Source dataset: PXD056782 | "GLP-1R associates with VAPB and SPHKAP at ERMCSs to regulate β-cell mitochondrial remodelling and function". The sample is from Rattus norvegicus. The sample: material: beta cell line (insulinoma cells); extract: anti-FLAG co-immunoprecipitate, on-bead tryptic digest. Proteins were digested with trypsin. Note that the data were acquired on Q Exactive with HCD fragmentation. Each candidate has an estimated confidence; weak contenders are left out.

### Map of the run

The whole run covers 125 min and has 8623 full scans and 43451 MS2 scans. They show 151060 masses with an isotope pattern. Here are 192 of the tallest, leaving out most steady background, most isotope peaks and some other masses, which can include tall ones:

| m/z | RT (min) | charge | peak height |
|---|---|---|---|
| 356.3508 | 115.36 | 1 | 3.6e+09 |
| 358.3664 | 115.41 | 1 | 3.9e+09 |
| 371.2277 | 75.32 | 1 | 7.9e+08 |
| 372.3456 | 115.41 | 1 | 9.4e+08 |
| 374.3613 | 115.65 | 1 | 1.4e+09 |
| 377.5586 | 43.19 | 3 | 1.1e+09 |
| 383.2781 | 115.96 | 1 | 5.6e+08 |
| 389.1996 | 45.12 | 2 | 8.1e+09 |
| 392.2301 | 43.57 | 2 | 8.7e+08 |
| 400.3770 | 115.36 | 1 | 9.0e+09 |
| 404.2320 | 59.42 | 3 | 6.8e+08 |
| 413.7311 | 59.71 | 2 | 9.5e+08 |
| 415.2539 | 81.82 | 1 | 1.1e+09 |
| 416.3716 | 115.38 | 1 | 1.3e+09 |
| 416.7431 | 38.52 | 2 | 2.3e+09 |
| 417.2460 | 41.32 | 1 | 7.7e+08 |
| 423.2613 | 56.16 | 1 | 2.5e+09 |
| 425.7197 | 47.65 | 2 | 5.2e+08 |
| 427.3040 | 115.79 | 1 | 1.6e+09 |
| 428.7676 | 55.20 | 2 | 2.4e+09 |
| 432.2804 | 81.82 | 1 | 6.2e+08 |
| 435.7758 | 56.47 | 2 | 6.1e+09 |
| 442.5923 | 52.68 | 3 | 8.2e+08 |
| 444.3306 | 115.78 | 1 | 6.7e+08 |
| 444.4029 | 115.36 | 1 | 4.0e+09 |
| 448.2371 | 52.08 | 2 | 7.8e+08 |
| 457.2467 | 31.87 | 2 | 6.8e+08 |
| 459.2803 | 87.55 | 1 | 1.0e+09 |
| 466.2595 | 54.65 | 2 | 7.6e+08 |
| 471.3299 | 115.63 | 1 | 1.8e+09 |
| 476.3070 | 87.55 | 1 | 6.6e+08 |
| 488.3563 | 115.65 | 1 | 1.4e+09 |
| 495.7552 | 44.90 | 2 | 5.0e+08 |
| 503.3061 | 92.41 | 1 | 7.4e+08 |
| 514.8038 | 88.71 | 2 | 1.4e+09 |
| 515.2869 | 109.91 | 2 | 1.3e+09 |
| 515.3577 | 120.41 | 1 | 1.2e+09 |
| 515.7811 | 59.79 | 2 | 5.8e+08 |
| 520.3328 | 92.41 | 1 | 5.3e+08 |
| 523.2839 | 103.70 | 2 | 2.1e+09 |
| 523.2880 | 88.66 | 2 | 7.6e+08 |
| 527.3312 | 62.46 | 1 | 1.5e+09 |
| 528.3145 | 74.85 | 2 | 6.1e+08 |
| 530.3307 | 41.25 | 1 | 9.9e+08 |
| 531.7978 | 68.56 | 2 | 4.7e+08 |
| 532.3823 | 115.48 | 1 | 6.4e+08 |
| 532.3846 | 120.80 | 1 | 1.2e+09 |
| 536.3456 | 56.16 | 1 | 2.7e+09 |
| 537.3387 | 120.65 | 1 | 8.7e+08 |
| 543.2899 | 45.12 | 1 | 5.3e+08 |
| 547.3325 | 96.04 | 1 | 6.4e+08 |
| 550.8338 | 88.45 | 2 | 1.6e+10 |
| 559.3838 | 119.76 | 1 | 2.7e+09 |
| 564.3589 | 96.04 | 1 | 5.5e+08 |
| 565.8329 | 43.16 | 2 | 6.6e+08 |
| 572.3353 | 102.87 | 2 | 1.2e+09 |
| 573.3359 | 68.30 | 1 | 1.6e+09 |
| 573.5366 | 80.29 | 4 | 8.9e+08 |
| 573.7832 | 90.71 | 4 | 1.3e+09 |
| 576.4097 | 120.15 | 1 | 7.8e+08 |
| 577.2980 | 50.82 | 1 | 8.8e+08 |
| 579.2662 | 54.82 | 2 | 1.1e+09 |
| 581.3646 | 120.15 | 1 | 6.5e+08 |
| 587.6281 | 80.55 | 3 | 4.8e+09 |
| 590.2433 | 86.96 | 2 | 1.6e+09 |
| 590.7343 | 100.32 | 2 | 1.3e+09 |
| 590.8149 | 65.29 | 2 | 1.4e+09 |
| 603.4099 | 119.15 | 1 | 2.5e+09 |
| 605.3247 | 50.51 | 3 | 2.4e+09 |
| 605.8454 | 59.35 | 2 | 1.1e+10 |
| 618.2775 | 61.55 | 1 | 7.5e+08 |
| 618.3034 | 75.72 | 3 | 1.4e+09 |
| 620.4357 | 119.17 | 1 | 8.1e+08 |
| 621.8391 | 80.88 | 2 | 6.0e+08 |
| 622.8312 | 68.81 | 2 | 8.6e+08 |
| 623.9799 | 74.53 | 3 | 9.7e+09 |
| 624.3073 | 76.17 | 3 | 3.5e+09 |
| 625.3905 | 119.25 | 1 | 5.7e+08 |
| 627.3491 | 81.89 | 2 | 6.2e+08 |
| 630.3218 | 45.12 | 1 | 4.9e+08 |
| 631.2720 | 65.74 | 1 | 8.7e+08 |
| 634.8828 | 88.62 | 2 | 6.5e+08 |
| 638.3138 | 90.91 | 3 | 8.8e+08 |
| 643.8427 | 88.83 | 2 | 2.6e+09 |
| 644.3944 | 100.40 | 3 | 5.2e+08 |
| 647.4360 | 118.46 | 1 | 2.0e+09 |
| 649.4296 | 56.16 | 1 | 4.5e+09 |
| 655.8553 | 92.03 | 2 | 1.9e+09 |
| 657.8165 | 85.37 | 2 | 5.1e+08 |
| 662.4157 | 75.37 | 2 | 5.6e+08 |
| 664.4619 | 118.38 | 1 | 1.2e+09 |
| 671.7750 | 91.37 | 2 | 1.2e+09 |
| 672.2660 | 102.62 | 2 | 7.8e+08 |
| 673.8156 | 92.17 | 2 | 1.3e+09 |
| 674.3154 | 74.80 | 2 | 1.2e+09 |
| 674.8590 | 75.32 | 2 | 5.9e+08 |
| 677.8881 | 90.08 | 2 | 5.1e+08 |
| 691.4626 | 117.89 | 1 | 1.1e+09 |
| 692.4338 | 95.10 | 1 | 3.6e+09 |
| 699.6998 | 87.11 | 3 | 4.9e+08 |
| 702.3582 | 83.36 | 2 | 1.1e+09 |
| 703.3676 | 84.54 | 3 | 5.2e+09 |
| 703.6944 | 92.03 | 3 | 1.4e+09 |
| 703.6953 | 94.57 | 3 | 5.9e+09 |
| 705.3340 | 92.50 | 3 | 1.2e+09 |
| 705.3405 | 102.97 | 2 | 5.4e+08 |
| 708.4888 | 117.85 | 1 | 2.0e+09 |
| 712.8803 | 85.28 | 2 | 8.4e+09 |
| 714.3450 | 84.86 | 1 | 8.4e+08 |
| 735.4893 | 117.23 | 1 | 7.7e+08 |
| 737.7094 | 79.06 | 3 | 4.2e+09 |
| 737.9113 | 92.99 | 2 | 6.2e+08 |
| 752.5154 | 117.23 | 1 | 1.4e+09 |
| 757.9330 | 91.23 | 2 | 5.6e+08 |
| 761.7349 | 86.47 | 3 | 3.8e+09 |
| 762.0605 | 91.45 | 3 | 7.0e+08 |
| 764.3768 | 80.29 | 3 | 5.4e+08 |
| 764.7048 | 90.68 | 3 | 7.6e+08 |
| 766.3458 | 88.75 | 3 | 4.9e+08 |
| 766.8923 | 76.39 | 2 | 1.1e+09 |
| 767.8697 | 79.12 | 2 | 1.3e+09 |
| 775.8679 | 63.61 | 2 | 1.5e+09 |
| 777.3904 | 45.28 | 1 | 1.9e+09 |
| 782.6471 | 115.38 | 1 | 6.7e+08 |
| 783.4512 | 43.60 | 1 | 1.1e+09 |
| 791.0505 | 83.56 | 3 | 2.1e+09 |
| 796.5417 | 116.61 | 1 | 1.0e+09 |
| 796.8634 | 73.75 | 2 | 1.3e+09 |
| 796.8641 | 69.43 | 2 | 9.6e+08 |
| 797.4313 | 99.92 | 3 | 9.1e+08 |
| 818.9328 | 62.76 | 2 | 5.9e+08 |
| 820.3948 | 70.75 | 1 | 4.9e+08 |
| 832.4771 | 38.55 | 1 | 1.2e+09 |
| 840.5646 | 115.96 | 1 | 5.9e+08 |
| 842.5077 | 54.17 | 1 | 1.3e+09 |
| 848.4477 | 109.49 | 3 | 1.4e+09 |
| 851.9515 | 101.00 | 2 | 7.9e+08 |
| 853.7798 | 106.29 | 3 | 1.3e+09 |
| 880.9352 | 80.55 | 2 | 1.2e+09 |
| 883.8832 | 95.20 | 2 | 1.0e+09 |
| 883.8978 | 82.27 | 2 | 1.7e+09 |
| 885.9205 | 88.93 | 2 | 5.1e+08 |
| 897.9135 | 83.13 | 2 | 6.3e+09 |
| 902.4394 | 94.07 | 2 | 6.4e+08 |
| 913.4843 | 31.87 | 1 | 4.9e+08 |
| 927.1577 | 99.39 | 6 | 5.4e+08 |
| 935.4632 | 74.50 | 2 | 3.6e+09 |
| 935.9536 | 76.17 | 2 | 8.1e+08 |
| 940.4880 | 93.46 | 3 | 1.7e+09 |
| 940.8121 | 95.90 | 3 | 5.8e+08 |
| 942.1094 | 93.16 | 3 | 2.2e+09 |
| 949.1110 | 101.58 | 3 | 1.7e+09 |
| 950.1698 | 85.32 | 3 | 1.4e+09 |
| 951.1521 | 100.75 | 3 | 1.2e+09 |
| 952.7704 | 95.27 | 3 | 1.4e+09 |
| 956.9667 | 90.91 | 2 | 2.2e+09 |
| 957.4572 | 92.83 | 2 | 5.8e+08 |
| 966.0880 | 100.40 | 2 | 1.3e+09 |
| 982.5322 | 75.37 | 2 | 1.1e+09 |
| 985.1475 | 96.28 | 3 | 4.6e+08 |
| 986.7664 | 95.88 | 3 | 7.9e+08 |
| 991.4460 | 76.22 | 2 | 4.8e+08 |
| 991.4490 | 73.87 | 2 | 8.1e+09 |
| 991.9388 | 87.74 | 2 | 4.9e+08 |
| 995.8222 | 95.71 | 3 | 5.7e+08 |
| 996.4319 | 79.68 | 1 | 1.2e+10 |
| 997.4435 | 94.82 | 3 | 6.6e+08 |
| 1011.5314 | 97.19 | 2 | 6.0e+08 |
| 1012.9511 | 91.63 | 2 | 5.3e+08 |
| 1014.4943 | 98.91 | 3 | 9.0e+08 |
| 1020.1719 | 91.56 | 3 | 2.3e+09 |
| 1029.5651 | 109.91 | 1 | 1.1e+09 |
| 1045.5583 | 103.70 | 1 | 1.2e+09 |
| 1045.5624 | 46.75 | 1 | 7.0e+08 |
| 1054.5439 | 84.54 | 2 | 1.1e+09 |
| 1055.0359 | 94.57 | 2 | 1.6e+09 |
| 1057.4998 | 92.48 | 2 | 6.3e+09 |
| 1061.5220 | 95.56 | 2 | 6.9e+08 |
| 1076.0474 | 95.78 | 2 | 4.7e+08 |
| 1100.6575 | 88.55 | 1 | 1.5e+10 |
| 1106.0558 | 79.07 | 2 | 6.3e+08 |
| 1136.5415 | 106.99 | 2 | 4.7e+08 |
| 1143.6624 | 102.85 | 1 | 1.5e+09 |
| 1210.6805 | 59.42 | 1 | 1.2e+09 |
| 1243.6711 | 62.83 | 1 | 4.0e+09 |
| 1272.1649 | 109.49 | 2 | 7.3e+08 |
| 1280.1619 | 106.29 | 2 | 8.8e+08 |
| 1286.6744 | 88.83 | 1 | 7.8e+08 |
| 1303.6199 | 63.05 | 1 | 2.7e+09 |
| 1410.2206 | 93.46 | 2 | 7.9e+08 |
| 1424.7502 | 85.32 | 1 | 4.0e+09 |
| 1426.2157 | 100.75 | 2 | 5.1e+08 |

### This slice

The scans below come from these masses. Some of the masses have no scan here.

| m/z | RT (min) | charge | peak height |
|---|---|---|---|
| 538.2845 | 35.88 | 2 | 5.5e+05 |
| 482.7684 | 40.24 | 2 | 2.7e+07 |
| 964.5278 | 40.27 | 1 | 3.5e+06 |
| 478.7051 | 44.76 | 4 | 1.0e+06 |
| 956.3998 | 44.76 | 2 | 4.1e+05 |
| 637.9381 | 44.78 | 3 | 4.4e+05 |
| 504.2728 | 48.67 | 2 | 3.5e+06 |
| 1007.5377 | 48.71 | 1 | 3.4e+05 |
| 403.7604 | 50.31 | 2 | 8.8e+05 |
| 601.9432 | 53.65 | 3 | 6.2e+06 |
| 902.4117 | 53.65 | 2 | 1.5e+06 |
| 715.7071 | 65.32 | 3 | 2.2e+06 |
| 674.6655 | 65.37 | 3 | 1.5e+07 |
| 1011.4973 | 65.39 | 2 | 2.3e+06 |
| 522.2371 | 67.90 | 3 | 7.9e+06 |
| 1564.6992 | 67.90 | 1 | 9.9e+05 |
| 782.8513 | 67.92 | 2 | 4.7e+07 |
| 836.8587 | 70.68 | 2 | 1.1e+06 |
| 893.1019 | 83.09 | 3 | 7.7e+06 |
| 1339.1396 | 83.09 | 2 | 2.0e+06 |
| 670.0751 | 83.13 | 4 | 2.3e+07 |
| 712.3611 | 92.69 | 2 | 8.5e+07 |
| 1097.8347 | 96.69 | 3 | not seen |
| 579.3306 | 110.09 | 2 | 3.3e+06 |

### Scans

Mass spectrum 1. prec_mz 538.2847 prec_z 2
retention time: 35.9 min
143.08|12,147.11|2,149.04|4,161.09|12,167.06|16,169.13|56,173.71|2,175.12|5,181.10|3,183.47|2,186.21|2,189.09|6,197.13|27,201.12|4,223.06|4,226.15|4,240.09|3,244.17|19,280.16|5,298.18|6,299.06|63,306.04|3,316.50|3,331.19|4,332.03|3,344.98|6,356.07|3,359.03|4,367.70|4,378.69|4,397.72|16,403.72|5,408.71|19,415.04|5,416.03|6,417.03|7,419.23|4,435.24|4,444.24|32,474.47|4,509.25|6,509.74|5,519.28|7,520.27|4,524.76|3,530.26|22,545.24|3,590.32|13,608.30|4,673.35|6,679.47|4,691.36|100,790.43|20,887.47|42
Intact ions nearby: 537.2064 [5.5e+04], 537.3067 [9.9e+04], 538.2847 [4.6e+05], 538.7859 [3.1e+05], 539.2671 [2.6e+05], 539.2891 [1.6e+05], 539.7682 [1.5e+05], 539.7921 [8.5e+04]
Ranked matches:
1) STPVTATSSPK [0.99]
Peaks accounted for: 147.11 = y(1); 161.09 = a(2); 169.13 = int PV-CO; 189.09 = b(2); 197.13 = int PV; 201.12 = int VT; 226.15 = y(2)-H2O; 244.17 = y(2); 280.16 = int TPV-H2O; 298.18 = int TPV; 331.19 = y(3); 435.24 = y(9)-H2O(2+); 444.24 = y(9)(2+); 519.28 = y(5); 590.32 = y(6); 673.35 = y(7)-H2O; 691.36 = y(7); 790.43 = y(8); 887.47 = y(9)

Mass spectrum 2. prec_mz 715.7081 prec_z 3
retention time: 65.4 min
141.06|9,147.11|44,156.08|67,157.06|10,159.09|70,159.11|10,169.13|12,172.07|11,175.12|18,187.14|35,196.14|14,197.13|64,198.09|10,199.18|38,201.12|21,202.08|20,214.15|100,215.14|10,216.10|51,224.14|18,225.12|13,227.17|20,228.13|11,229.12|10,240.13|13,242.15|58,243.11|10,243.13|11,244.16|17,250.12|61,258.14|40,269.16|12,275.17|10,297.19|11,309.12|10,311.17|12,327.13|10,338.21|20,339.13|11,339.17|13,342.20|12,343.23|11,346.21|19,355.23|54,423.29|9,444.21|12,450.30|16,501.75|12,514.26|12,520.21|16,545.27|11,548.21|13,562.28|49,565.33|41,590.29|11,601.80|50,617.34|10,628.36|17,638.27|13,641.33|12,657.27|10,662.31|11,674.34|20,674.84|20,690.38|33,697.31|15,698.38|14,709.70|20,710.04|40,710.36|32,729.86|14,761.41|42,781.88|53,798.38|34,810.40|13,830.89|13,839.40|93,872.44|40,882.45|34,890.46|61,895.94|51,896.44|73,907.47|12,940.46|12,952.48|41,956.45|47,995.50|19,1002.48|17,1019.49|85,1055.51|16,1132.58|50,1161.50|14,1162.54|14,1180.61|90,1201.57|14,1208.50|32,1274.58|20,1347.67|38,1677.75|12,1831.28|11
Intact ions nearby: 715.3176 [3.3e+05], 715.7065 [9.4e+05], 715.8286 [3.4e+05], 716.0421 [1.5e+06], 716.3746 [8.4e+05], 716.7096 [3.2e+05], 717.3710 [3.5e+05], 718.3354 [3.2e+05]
Ranked matches:
1) QLLLDSQSQLEEAKSEAQK [0.99]
Peaks accounted for: 147.11 = y(1); 198.09 = int SQ-H2O; 199.18 = int LL-CO; 201.12 = int LD-CO; 214.15 = a(2); 215.14 = int LE-CO; 216.10 = int SQ; 224.14 = b(2)-H2O; 225.12 = b(2)-NH3; 227.17 = int LL; 229.12 = int LD; 242.15 = b(2); 243.13 = int LE; 258.14 = y(2)-NH3; 275.17 = y(2); 338.21 = b(3)-NH3; 342.20 = int LLD; 346.21 = y(3); 355.23 = b(3); 444.21 = int LDSQ; 450.30 = b(4)-H2O; 562.28 = y(5); 565.33 = b(5)-H2O; 674.34 = y(12)(2+); 674.84 = y(12)(2+) iso1; 690.38 = y(6); 709.70 = precursor-H2O(3+); 710.04 = precursor-H2O(3+) iso1; 729.86 = y(13)-NH3(2+); 761.41 = y(7); 781.88 = y(14)(2+); 830.89 = y(15)-NH3(2+); 839.40 = y(15)(2+); 872.44 = y(8)-H2O; 890.46 = y(8); 895.94 = y(16)(2+); 896.44 = y(16)(2+) iso1; 952.48 = y(17)(2+); 1019.49 = y(9); 1132.58 = y(10); 1347.67 = y(12)

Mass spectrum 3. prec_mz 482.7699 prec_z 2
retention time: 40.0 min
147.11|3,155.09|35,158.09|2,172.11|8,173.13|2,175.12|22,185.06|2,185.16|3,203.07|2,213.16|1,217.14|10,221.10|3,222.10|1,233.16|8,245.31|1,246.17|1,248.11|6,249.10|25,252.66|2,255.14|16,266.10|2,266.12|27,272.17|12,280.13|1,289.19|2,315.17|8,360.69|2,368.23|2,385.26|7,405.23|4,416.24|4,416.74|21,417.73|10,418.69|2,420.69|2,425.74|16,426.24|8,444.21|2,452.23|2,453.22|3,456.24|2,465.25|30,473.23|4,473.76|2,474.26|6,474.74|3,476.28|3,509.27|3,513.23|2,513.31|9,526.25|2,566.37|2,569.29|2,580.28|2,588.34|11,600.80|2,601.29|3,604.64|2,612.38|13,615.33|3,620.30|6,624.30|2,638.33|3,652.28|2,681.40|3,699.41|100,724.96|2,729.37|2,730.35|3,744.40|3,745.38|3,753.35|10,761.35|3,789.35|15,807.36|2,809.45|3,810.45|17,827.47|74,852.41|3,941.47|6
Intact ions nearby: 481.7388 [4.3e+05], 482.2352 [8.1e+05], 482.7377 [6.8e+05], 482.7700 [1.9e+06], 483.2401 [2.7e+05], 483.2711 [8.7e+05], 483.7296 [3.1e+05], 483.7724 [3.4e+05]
Ranked matches:
1) HQSVQLPR [0.99]
Peaks accounted for: 158.09 = y(1)-NH3; 175.12 = y(1); 248.11 = b(2)-H2O; 249.10 = b(2)-NH3; 255.14 = y(2)-NH3; 266.12 = b(2); 272.17 = y(2); 315.17 = int QSV; 368.23 = y(3)-NH3; 385.26 = y(3); 405.23 = y(7)-H2O(2+); 452.23 = b(4); 473.76 = precursor-H2O(2+); 513.31 = y(4); 580.28 = b(5); 612.38 = y(5); 681.40 = y(6)-H2O; 699.41 = y(6); 809.45 = y(7)-H2O; 810.45 = y(7)-NH3; 827.47 = y(7)

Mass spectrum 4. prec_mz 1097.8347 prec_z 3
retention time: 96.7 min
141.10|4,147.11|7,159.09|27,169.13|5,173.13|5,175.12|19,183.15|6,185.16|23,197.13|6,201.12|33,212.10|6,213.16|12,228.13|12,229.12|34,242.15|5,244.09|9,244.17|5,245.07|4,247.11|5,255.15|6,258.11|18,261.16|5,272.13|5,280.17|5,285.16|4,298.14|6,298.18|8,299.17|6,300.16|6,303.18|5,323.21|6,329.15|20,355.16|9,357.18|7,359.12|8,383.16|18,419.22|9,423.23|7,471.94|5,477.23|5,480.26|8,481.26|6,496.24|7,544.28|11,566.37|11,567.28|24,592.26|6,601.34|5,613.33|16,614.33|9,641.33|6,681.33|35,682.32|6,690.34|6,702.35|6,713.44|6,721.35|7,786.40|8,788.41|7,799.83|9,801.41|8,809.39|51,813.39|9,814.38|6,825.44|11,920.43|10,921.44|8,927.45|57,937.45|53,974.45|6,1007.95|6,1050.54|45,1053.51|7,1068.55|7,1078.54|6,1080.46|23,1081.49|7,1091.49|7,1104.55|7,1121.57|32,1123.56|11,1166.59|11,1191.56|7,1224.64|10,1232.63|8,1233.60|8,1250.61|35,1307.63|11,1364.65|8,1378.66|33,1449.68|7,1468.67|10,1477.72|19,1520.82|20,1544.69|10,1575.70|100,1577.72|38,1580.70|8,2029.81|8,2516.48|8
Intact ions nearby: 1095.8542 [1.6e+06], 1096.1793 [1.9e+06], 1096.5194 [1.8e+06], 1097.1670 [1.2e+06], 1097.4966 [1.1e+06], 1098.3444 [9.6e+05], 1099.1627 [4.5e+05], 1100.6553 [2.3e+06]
Ranked matches:
1) LVYSTCSLCQEENEDVVQEALQQNSGTFR at M+1 [0.65]
2) LVYSTCSLCQEEN[Deamidated]EDVVQEALQQNSGTFR [0.20]
3) LVYSTCSLCQ[Deamidated]EENEDVVQEALQQNSGTFR [0.05]
The 1 Da shift has two readings: isotope or deamidation.
Peaks accounted for, assuming the first: 175.12 = y(1); 185.16 = a(2); 213.16 = b(2); 329.15 = int QEA; 357.18 = int VQE; 359.12 = int NED; 423.23 = y(3); 480.26 = y(4); 567.28 = y(5); 681.33 = y(6); 809.39 = y(7); 920.43 = y(8)-NH3; 937.45 = y(8); 1050.54 = y(9); 1091.49 = precursor-H2O(3+); 1104.55 = y(10)-NH3; 1121.57 = y(10); 1233.60 = y(11)-NH3; 1250.61 = y(11); 1378.66 = y(12); 1477.72 = y(13); 1580.70 = y(28)-NH3(2+)

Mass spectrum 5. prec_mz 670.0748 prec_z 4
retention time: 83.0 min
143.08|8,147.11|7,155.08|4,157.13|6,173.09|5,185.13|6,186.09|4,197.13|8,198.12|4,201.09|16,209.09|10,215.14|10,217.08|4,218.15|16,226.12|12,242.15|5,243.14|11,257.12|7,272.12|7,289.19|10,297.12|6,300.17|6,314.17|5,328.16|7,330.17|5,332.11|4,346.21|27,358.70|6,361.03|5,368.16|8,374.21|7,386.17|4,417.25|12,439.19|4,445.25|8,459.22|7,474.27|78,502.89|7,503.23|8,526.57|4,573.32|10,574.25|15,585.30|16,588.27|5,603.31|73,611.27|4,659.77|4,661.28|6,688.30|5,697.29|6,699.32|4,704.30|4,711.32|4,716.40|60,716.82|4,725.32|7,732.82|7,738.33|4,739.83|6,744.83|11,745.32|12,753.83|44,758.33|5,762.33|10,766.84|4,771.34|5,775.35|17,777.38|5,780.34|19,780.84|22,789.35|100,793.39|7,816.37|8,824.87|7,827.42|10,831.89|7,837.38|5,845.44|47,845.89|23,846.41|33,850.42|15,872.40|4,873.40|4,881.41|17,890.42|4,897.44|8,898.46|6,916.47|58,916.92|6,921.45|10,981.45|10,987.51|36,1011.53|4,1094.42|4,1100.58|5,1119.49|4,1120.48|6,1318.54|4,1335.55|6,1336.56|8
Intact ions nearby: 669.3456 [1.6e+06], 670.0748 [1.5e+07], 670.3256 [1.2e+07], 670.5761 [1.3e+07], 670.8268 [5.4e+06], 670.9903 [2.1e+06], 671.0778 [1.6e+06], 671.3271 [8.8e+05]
Ranked matches:
1) NKSEDSTKDDTDLGALAAEIEGAGAAK [0.99]
Peaks accounted for: 143.08 = int AA; 147.11 = y(1); 157.13 = int AL-CO; 173.09 = int AE-CO; 185.13 = int AL; 186.09 = int GAG; 201.09 = int AE; 217.08 = int SE; 218.15 = y(2); 226.12 = b(2)-NH3; 242.15 = int LGA; 243.14 = b(2); 257.12 = int GAGA; 272.12 = int AAE; 289.19 = y(3); 314.17 = int AEI; 330.17 = b(3); 332.11 = int SED; 346.21 = y(4); 358.70 = y(8)(2+); 417.25 = y(5); 459.22 = b(4); 474.27 = y(6); 502.89 = b(14)(3+); 503.23 = b(9)(2+); 526.57 = b(15)(3+); 574.25 = b(5); 585.30 = y(7)-H2O; 603.31 = y(7); 611.27 = b(11)(2+); 659.77 = b(12)-H2O(2+); 661.28 = b(6); 716.40 = y(8); 725.32 = b(13)(2+); 744.83 = b(14)-H2O(2+); 745.32 = b(14)-NH3(2+); 753.83 = b(14)(2+); 762.33 = b(7); 780.34 = b(15)-H2O(2+); 780.84 = b(15)-NH3(2+); 789.35 = b(15)(2+); 827.42 = y(9)-H2O; 837.38 = b(16)-NH3(2+); 845.44 = y(9); 845.89 = b(16)(2+); 872.40 = b(8)-H2O; 873.40 = b(8)-NH3; 881.41 = b(17)(2+); 890.42 = b(8); 898.46 = y(10)-H2O; 916.47 = y(10); 916.92 = b(18)(2+); 981.45 = b(19)(2+); 987.51 = y(11); 1100.58 = y(12); 1120.48 = b(10); 1318.54 = b(12)-H2O

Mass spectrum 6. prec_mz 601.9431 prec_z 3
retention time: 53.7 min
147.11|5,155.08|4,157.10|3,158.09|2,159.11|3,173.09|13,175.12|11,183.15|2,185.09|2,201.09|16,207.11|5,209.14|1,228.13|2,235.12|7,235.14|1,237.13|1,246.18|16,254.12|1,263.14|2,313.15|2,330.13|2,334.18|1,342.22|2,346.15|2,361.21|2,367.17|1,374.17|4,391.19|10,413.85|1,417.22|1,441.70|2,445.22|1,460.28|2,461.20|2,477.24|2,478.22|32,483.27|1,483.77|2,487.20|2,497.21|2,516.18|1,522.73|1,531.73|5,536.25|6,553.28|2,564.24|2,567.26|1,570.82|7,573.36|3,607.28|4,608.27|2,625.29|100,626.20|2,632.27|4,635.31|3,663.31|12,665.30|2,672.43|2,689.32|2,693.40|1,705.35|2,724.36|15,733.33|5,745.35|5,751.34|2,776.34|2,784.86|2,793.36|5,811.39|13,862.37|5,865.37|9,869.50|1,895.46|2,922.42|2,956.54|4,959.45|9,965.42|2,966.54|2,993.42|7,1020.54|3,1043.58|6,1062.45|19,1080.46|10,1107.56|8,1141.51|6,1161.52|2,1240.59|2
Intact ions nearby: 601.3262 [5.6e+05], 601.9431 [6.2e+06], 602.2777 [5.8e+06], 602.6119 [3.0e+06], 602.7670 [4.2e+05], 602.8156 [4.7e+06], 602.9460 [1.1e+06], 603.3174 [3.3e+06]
Ranked matches:
1) AEEPHVSDQSVFSSER [0.99]
Peaks accounted for: 158.09 = y(1)-NH3; 173.09 = a(2); 175.12 = y(1); 201.09 = b(2); 209.14 = int HV-CO; 235.12 = int PH; 237.13 = int HV; 313.15 = y(5)(2+); 330.13 = b(3); 374.17 = y(3)-NH3; 391.19 = y(3); 461.20 = y(4)-NH3; 478.22 = y(4); 497.21 = b(9)(2+); 531.73 = b(10)-H2O(2+); 536.25 = a(5); 564.24 = b(5); 608.27 = y(5)-NH3; 625.29 = y(5); 635.31 = a(6); 663.31 = b(6); 689.32 = y(12)(2+); 724.36 = y(6); 793.36 = y(14)-H2O(2+); 811.39 = y(7); 865.37 = b(8); 922.42 = y(8)-NH3; 993.42 = b(9); 1062.45 = b(10)-H2O; 1080.46 = b(10); 1141.51 = y(10); 1161.52 = b(11)-H2O

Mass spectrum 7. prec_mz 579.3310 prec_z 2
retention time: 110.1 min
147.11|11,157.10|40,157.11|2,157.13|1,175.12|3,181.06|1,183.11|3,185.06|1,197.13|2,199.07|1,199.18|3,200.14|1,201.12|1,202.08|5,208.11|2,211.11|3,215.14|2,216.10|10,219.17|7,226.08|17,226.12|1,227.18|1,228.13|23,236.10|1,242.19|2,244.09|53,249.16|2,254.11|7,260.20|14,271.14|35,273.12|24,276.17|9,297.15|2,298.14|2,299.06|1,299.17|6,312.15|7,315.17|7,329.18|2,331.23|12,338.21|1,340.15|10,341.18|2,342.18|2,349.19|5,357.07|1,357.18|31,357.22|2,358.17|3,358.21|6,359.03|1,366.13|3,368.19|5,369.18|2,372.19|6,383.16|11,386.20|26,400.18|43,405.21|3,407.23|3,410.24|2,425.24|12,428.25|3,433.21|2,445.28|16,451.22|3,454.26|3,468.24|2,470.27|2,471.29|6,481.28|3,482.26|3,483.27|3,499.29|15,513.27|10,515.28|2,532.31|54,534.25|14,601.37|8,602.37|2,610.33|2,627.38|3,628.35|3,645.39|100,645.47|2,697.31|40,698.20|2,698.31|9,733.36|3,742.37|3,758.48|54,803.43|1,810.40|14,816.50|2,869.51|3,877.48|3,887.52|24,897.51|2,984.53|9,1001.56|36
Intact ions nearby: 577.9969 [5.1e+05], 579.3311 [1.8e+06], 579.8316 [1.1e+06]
Ranked matches:
1) [Carbamyl]-INEILSNALK [0.90]
Peaks accounted for: 147.11 = y(1); 157.10 = b(1); 183.11 = int LS-H2O; 199.18 = int IL-CO; 201.12 = int LS; 202.08 = int SN; 216.10 = int NE-CO; 226.08 = int NE-H2O; 227.18 = int IL; 242.19 = y(2)-H2O; 244.09 = int NE; 254.11 = b(2)-NH3; 260.20 = y(2); 271.14 = b(2); 273.12 = int SNA; 297.15 = int LSN-H2O; 299.17 = int NAL; 315.17 = int LSN; 331.23 = y(3); 357.18 = int NEI; 372.19 = a(3); 383.16 = b(3)-NH3; 386.20 = int LSNA; 400.18 = b(3); 428.25 = y(4)-NH3; 445.28 = y(4); 513.27 = b(4); 515.28 = y(5)-NH3; 532.31 = y(5); 627.38 = y(6)-H2O; 645.39 = y(6); 758.48 = y(7); 810.40 = b(7)-NH3; 869.51 = y(8)-H2O; 887.52 = y(8); 984.53 = y(9)-NH3; 1001.56 = y(9)

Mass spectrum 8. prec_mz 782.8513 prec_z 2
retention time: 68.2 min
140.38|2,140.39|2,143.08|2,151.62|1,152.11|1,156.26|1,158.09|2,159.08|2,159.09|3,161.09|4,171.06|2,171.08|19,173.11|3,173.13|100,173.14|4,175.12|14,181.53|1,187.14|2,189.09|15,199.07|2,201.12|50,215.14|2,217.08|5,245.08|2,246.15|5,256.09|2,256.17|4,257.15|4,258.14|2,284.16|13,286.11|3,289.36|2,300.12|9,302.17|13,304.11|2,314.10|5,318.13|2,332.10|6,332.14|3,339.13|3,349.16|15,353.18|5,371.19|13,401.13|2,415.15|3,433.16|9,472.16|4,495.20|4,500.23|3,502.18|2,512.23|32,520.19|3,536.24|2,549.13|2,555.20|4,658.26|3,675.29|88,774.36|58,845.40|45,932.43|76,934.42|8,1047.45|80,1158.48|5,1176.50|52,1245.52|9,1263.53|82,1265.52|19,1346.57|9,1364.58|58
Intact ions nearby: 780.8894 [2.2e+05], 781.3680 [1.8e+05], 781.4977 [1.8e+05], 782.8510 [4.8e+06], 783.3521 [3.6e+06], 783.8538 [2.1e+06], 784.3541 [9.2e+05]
Ranked matches:
1) SLTSEDSAVYYCAR [0.99]
Peaks accounted for: 158.09 = y(1)-NH3; 159.08 = int SA; 161.09 = int TS-CO; 171.08 = int TS-H2O; 173.13 = a(2); 175.12 = y(1); 187.14 = int LT-CO; 189.09 = int TS; 199.07 = int SE-H2O; 201.12 = b(2); 215.14 = int LT; 217.08 = int SE; 245.08 = int ED; 246.15 = y(2); 258.14 = int SAV; 284.16 = b(3)-H2O; 300.12 = int TSE-H2O; 302.17 = b(3); 318.13 = int TSE; 332.14 = y(3)-NH3; 349.16 = y(3); 371.19 = b(4)-H2O; 433.16 = int TSED; 495.20 = y(4)-NH3; 500.23 = b(5)-H2O; 512.23 = y(4); 658.26 = y(5)-NH3; 675.29 = y(5); 774.36 = y(6); 845.40 = y(7); 932.43 = y(8); 1047.45 = y(9); 1158.48 = y(10)-H2O; 1176.50 = y(10); 1245.52 = y(11)-H2O; 1263.53 = y(11); 1346.57 = y(12)-H2O; 1364.58 = y(12)

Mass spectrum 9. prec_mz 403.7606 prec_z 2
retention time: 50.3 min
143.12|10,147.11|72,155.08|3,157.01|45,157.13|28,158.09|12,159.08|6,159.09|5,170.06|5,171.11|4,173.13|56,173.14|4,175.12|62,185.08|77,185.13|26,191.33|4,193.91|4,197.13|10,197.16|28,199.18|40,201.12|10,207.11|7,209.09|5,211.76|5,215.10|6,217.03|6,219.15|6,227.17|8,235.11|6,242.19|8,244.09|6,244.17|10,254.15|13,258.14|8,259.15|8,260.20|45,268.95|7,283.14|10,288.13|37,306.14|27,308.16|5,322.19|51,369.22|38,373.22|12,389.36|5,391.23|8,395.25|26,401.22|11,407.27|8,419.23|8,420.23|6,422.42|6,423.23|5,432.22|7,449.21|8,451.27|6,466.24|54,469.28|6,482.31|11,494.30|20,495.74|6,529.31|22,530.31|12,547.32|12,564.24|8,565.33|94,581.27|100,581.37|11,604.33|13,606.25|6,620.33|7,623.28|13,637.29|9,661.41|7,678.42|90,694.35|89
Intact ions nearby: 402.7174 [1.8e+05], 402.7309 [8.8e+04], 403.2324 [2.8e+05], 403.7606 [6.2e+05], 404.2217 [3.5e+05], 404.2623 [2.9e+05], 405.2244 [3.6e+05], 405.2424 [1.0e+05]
Ranked matches:
1) KLASFLK [0.99]
Peaks accounted for: 147.11 = y(1); 242.19 = b(2); 260.20 = y(2); 288.13 = int ASF-H2O; 306.14 = int ASF; 395.25 = precursor-NH3(2+); 407.27 = y(3); 419.23 = int LASF; 494.30 = y(4); 529.31 = b(5)-H2O; 547.32 = b(5); 565.33 = y(5); 678.42 = y(6)

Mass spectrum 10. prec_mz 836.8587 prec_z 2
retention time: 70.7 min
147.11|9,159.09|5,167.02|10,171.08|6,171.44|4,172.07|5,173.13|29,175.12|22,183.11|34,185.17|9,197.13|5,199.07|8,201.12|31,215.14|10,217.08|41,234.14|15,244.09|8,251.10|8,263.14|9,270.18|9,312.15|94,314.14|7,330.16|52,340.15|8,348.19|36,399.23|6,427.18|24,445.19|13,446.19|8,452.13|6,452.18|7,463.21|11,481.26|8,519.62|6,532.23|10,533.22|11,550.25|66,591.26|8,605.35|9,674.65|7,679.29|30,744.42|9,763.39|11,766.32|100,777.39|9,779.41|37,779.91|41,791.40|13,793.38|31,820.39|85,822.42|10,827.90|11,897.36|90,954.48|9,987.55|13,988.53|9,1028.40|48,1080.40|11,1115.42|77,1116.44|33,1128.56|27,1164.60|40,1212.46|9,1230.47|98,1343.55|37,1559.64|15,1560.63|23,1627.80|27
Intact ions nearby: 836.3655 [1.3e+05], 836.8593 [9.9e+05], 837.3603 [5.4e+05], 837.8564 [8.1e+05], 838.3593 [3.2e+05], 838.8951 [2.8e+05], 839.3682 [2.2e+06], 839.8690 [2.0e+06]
Ranked matches:
1) ISELDSMMSESDNSK [0.99]
Peaks accounted for: 147.11 = y(1); 173.13 = a(2); 183.11 = b(2)-H2O; 199.07 = int SE-H2O; 201.12 = b(2); 217.08 = int SE; 234.14 = y(2); 312.15 = b(3)-H2O; 330.16 = b(3); 348.19 = y(3); 445.19 = int SELD; 446.19 = y(4)-NH3; 463.21 = y(4); 532.23 = y(5)-H2O; 533.22 = y(5)-NH3; 550.25 = y(5); 679.29 = y(6); 766.32 = y(7); 897.36 = y(8); 1028.40 = y(9); 1115.42 = y(10); 1212.46 = y(11)-H2O; 1230.47 = y(11); 1343.55 = y(12); 1559.64 = y(14)

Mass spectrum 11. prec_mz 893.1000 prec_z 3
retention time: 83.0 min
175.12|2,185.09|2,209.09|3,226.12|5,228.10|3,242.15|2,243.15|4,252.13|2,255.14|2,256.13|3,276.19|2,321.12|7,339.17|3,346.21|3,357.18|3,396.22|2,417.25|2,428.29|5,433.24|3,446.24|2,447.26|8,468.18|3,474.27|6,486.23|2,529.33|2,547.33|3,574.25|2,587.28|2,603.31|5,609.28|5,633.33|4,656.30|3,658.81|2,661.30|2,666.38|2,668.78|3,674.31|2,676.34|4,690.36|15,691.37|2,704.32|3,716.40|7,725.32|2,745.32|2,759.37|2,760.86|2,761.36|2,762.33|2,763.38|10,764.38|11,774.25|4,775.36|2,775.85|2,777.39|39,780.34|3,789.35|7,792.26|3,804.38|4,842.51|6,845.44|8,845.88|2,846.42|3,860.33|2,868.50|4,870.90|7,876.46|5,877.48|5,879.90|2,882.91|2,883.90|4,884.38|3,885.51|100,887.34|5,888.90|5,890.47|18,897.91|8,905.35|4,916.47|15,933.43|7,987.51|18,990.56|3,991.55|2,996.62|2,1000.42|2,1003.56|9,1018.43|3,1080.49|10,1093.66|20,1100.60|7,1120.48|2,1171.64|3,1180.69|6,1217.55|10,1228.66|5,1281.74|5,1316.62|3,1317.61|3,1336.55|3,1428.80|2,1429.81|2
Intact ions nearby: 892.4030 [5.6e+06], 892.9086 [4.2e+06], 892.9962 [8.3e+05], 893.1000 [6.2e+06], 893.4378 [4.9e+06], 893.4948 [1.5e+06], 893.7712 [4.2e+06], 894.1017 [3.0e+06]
Same neutral mass as scan 5, at another charge and at about the same time. The peaks in common include that scan's y(5), y(6), y(7), y(8), y(9), y(10), y(11) and y(12).
Ranked matches:
1) NKSEDSTKDDTDLGALAAEIEGAGAAK [0.99]
Peaks accounted for: 226.12 = b(2)-NH3; 243.15 = b(2); 346.21 = y(4); 417.25 = y(5); 474.27 = y(6); 574.25 = b(5); 603.31 = y(7); 668.78 = b(12)(2+); 716.40 = y(8); 725.32 = b(13)(2+); 745.32 = b(14)-NH3(2+); 762.33 = b(7); 780.34 = b(15)-H2O(2+); 789.35 = b(15)(2+); 845.44 = y(9); 916.47 = y(10); 987.51 = y(11); 1100.60 = y(12); 1120.48 = b(10); 1171.64 = y(13); 1228.66 = y(14); 1336.55 = b(12)

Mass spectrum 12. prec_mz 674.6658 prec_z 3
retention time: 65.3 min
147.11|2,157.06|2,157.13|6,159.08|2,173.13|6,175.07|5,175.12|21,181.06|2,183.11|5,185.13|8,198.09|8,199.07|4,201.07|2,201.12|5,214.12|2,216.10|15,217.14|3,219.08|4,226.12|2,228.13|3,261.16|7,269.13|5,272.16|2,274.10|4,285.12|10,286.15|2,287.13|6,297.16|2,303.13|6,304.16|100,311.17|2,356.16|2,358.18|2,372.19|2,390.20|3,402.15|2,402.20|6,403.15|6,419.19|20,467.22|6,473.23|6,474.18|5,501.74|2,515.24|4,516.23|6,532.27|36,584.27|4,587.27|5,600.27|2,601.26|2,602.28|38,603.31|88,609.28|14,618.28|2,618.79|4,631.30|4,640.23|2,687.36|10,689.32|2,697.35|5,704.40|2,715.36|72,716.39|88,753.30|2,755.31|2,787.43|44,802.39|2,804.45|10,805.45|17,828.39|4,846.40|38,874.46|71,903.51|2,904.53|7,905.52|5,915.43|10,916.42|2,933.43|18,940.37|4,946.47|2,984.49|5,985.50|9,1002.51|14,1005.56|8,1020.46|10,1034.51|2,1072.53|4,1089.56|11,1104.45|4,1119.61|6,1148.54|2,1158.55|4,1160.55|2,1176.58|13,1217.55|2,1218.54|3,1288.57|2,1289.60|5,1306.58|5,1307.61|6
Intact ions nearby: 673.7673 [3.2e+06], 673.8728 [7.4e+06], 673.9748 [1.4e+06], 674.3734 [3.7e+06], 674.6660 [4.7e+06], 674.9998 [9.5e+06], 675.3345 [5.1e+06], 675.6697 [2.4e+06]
Ranked matches:
1) KASDAEIMSSQSALALDER [0.99]
Peaks accounted for: 157.06 = int SS-H2O; 157.13 = int AL-CO; 159.08 = int AS; 175.07 = int SS; 175.12 = y(1); 183.11 = b(2)-NH3; 185.13 = int AL; 198.09 = int SQ-H2O; 201.07 = int MS-H2O; 216.10 = int SQ; 219.08 = int MS; 272.16 = int SAL; 274.10 = int ASD; 285.12 = int SSQ-H2O; 286.15 = y(2)-H2O; 287.13 = y(2)-NH3; 303.13 = int SSQ; 304.16 = y(2); 358.18 = b(7)(2+); 402.20 = b(4); 403.15 = int SDAE; 419.19 = y(3); 467.22 = b(9)(2+); 473.23 = b(5); 515.24 = y(4)-NH3; 532.27 = y(4); 584.27 = b(6)-H2O; 602.28 = b(6); 603.31 = y(5); 609.28 = b(12)-H2O(2+); 618.28 = b(12)(2+); 687.36 = a(7); 697.35 = b(7)-H2O; 715.36 = b(7); 716.39 = y(6); 787.43 = y(7); 828.39 = b(8)-H2O; 846.40 = b(8); 874.46 = y(8); 915.43 = b(9)-H2O; 933.43 = b(9); 985.50 = y(9)-NH3; 1002.51 = y(9); 1020.46 = b(10); 1072.53 = y(10)-NH3; 1089.56 = y(10); 1176.58 = y(11); 1217.55 = b(12)-H2O; 1218.54 = b(12)-NH3; 1288.57 = b(13)-H2O; 1289.60 = y(12)-H2O

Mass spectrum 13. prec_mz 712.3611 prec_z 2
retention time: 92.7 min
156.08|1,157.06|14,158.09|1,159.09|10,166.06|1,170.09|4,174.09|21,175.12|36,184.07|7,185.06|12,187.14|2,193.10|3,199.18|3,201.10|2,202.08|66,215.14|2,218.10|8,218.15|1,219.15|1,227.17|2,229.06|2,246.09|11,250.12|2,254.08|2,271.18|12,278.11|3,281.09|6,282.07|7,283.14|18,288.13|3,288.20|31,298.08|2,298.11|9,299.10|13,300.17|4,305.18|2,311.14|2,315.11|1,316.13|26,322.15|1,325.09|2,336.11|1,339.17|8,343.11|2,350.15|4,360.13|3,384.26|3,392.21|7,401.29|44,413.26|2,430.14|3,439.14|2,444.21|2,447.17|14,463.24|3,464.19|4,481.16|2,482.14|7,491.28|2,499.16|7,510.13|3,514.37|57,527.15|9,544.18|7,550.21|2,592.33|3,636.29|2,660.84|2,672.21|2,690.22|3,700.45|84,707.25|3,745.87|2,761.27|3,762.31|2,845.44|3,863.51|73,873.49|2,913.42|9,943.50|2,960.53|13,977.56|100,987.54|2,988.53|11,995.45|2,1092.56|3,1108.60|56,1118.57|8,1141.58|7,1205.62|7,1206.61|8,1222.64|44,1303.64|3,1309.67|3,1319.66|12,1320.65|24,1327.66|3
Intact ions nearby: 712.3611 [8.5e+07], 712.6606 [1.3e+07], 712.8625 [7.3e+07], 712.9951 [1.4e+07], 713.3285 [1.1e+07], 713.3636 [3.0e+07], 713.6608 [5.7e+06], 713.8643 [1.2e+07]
Ranked matches:
1) NSNMNYWLIIR [0.99]
Peaks accounted for: 158.09 = y(1)-NH3; 159.09 = imm(W); 174.09 = a(2); 175.12 = y(1); 184.07 = b(2)-H2O; 185.06 = b(2)-NH3; 199.18 = int LI-CO; 202.08 = b(2); 218.10 = int NM-CO; 227.17 = int LI; 246.09 = int NM; 250.12 = int NY-CO; 271.18 = y(2)-NH3; 278.11 = int NY; 288.13 = a(3); 288.20 = y(2); 298.11 = b(3)-H2O; 299.10 = b(3)-NH3; 300.17 = int WL; 316.13 = b(3); 322.15 = int YW-CO; 350.15 = int YW; 360.13 = int NMN; 384.26 = y(3)-NH3; 401.29 = y(3); 413.26 = int WLI; 430.14 = b(4)-NH3; 447.17 = b(4); 463.24 = int YWL; 464.19 = int NYW; 514.37 = y(4); 544.18 = b(5)-NH3; 700.45 = y(5); 707.25 = b(6)-NH3; 863.51 = y(6); 960.53 = y(7)-NH3; 977.56 = y(7); 1108.60 = y(8); 1205.62 = y(9)-NH3; 1222.64 = y(9); 1309.67 = y(10)

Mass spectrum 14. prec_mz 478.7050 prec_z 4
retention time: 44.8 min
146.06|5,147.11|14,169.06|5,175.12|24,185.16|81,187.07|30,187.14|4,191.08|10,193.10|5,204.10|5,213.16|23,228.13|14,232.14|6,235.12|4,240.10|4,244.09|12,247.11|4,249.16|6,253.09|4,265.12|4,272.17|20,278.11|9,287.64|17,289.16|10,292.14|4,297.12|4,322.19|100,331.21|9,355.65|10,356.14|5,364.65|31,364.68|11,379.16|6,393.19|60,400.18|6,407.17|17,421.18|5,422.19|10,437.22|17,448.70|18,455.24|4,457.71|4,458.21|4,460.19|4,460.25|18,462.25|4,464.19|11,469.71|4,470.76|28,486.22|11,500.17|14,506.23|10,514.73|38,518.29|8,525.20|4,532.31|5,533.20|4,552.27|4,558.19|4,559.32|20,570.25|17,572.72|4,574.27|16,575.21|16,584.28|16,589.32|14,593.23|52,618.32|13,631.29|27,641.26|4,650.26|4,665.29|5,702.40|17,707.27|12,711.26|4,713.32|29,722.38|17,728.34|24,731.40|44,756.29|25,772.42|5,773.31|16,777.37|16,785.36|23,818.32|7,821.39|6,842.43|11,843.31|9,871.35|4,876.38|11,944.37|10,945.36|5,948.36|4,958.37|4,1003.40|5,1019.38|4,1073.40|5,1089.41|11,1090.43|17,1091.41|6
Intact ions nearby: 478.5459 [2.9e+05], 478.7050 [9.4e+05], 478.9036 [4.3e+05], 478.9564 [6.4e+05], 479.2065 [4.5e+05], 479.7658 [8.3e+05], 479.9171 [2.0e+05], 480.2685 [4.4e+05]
Ranked matches:
1) DGPHADYQGGEGPGHDFR [0.99]
Peaks accounted for: 175.12 = y(1); 244.09 = int GGE; 287.64 = y(4)(2+); 292.14 = int GPH; 297.12 = b(6)(2+); 322.19 = y(2); 393.19 = y(7)(2+); 407.17 = b(4); 421.18 = int PHAD; 437.22 = y(3); 448.70 = y(8)-H2O(2+); 457.71 = y(8)(2+); 458.21 = y(8)(2+) iso1; 460.19 = b(5)-H2O; 486.22 = y(9)(2+); 514.73 = y(10)(2+); 570.25 = y(11)-NH3(2+); 574.27 = y(4); 575.21 = b(6)-H2O; 593.23 = b(6); 631.29 = y(5); 641.26 = b(13)(2+); 728.34 = y(6); 756.29 = b(7); 785.36 = y(7)

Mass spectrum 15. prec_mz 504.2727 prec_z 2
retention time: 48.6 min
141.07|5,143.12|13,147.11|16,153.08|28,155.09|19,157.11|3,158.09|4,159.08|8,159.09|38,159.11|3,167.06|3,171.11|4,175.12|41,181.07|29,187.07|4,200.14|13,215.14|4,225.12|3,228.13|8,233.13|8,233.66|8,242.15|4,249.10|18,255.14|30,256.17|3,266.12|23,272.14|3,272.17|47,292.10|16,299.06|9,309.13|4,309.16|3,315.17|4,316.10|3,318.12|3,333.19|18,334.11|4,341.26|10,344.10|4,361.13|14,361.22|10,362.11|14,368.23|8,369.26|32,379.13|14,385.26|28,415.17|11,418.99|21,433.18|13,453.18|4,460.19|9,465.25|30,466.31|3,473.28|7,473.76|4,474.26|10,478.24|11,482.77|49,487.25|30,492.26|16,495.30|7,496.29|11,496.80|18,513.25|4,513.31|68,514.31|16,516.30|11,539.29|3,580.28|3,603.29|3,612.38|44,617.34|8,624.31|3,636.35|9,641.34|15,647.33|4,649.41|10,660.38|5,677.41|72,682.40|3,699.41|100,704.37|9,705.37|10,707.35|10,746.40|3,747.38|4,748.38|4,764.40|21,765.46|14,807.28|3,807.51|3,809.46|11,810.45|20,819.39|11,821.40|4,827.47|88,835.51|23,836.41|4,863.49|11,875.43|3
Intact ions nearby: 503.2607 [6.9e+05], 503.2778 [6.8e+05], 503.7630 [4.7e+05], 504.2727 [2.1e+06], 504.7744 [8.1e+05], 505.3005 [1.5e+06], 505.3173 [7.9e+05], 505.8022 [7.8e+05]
Compared with scan 3, this peptide measures about 43.01 Da heavier. The peaks in common include scan 3's y(1), y(2), y(3), y(4), y(5), y(6) and y(7). Shifted by that mass: scan 3's b(2) to 309.13.
Ranked matches:
1) [Carbamyl]-HQSVQLPR [0.90]
Peaks accounted for: 153.08 = a(1); 157.11 = y(1)-H2O; 158.09 = y(1)-NH3; 175.12 = y(1); 181.07 = b(1); 255.14 = y(2)-NH3; 272.17 = y(2); 292.10 = b(2)-NH3; 309.13 = b(2); 315.17 = int QSV; 368.23 = y(3)-NH3; 379.13 = b(3)-NH3; 385.26 = y(3); 495.30 = y(4)-H2O; 513.31 = y(4); 612.38 = y(5); 699.41 = y(6); 809.46 = y(7)-H2O; 810.45 = y(7)-NH3; 827.47 = y(7)

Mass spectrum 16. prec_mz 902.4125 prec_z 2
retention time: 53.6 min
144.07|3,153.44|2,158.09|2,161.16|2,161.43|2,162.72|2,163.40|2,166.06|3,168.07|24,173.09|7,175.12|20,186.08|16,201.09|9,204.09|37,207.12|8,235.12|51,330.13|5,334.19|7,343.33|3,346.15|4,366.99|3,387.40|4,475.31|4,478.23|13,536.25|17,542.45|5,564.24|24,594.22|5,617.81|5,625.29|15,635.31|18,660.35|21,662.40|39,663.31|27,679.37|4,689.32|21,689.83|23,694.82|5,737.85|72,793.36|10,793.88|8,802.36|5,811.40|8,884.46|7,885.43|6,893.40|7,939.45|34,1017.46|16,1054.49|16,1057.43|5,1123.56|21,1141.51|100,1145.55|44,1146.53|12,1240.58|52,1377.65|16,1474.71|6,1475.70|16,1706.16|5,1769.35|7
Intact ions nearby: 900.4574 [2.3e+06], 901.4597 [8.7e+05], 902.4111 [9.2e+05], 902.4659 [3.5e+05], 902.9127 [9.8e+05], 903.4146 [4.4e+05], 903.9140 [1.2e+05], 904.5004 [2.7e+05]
Same neutral mass as scan 6, at another charge and at about the same time. Shared peaks include that scan's b(5), b(6), y(1), y(4), y(5), y(7), y(10) and y(12)(2+).
Ranked matches:
1) AEEPHVSDQSVFSSER [0.99]
Peaks accounted for: 158.09 = y(1)-NH3; 173.09 = a(2); 175.12 = y(1); 201.09 = b(2); 207.12 = int PH-CO; 235.12 = int PH; 330.13 = b(3); 334.19 = int PHV; 478.23 = y(4); 536.25 = a(5); 564.24 = b(5); 625.29 = y(5); 635.31 = a(6); 663.31 = b(6); 689.32 = y(12)(2+); 689.83 = y(12)(2+) iso1; 737.85 = y(13)(2+); 793.36 = y(14)-H2O(2+); 802.36 = y(14)(2+); 811.40 = y(7); 893.40 = precursor-H2O(2+); 939.45 = y(8); 1054.49 = y(9); 1141.51 = y(10); 1240.58 = y(11); 1377.65 = y(12); 1474.71 = y(13)

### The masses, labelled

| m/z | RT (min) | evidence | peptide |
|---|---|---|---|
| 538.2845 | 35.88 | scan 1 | STPVTATSSPK |
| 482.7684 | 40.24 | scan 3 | HQSVQLPR |
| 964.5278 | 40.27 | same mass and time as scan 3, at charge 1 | HQSVQLPR |
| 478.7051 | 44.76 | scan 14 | DGPHADYQGGEGPGHDFR |
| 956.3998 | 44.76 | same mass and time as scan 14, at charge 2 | DGPHADYQGGEGPGHDFR |
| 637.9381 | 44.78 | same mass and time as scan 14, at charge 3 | DGPHADYQGGEGPGHDFR |
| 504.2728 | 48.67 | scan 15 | [Carbamyl]-HQSVQLPR |
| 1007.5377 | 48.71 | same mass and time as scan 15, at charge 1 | [Carbamyl]-HQSVQLPR |
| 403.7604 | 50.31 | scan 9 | KLASFLK |
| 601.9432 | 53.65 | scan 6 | AEEPHVSDQSVFSSER |
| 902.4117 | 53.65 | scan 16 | AEEPHVSDQSVFSSER |
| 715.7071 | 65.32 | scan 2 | QLLLDSQSQLEEAKSEAQK |
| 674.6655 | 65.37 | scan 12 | KASDAEIMSSQSALALDER |
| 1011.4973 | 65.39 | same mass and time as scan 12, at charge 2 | KASDAEIMSSQSALALDER |
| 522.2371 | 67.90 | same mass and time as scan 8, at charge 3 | SLTSEDSAVYYCAR |
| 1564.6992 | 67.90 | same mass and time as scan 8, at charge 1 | SLTSEDSAVYYCAR |
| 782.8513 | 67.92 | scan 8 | SLTSEDSAVYYCAR |
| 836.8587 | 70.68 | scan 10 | ISELDSMMSESDNSK |
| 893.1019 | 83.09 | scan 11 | NKSEDSTKDDTDLGALAAEIEGAGAAK |
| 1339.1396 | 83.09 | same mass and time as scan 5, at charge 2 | NKSEDSTKDDTDLGALAAEIEGAGAAK |
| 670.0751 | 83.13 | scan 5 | NKSEDSTKDDTDLGALAAEIEGAGAAK |
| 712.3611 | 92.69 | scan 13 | NSNMNYWLIIR |
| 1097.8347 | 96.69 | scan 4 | LVYSTCSLCQEENEDVVQEALQQNSGTFR at M+1 (uncertain) |
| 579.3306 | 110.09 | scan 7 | [Carbamyl]-INEILSNALK |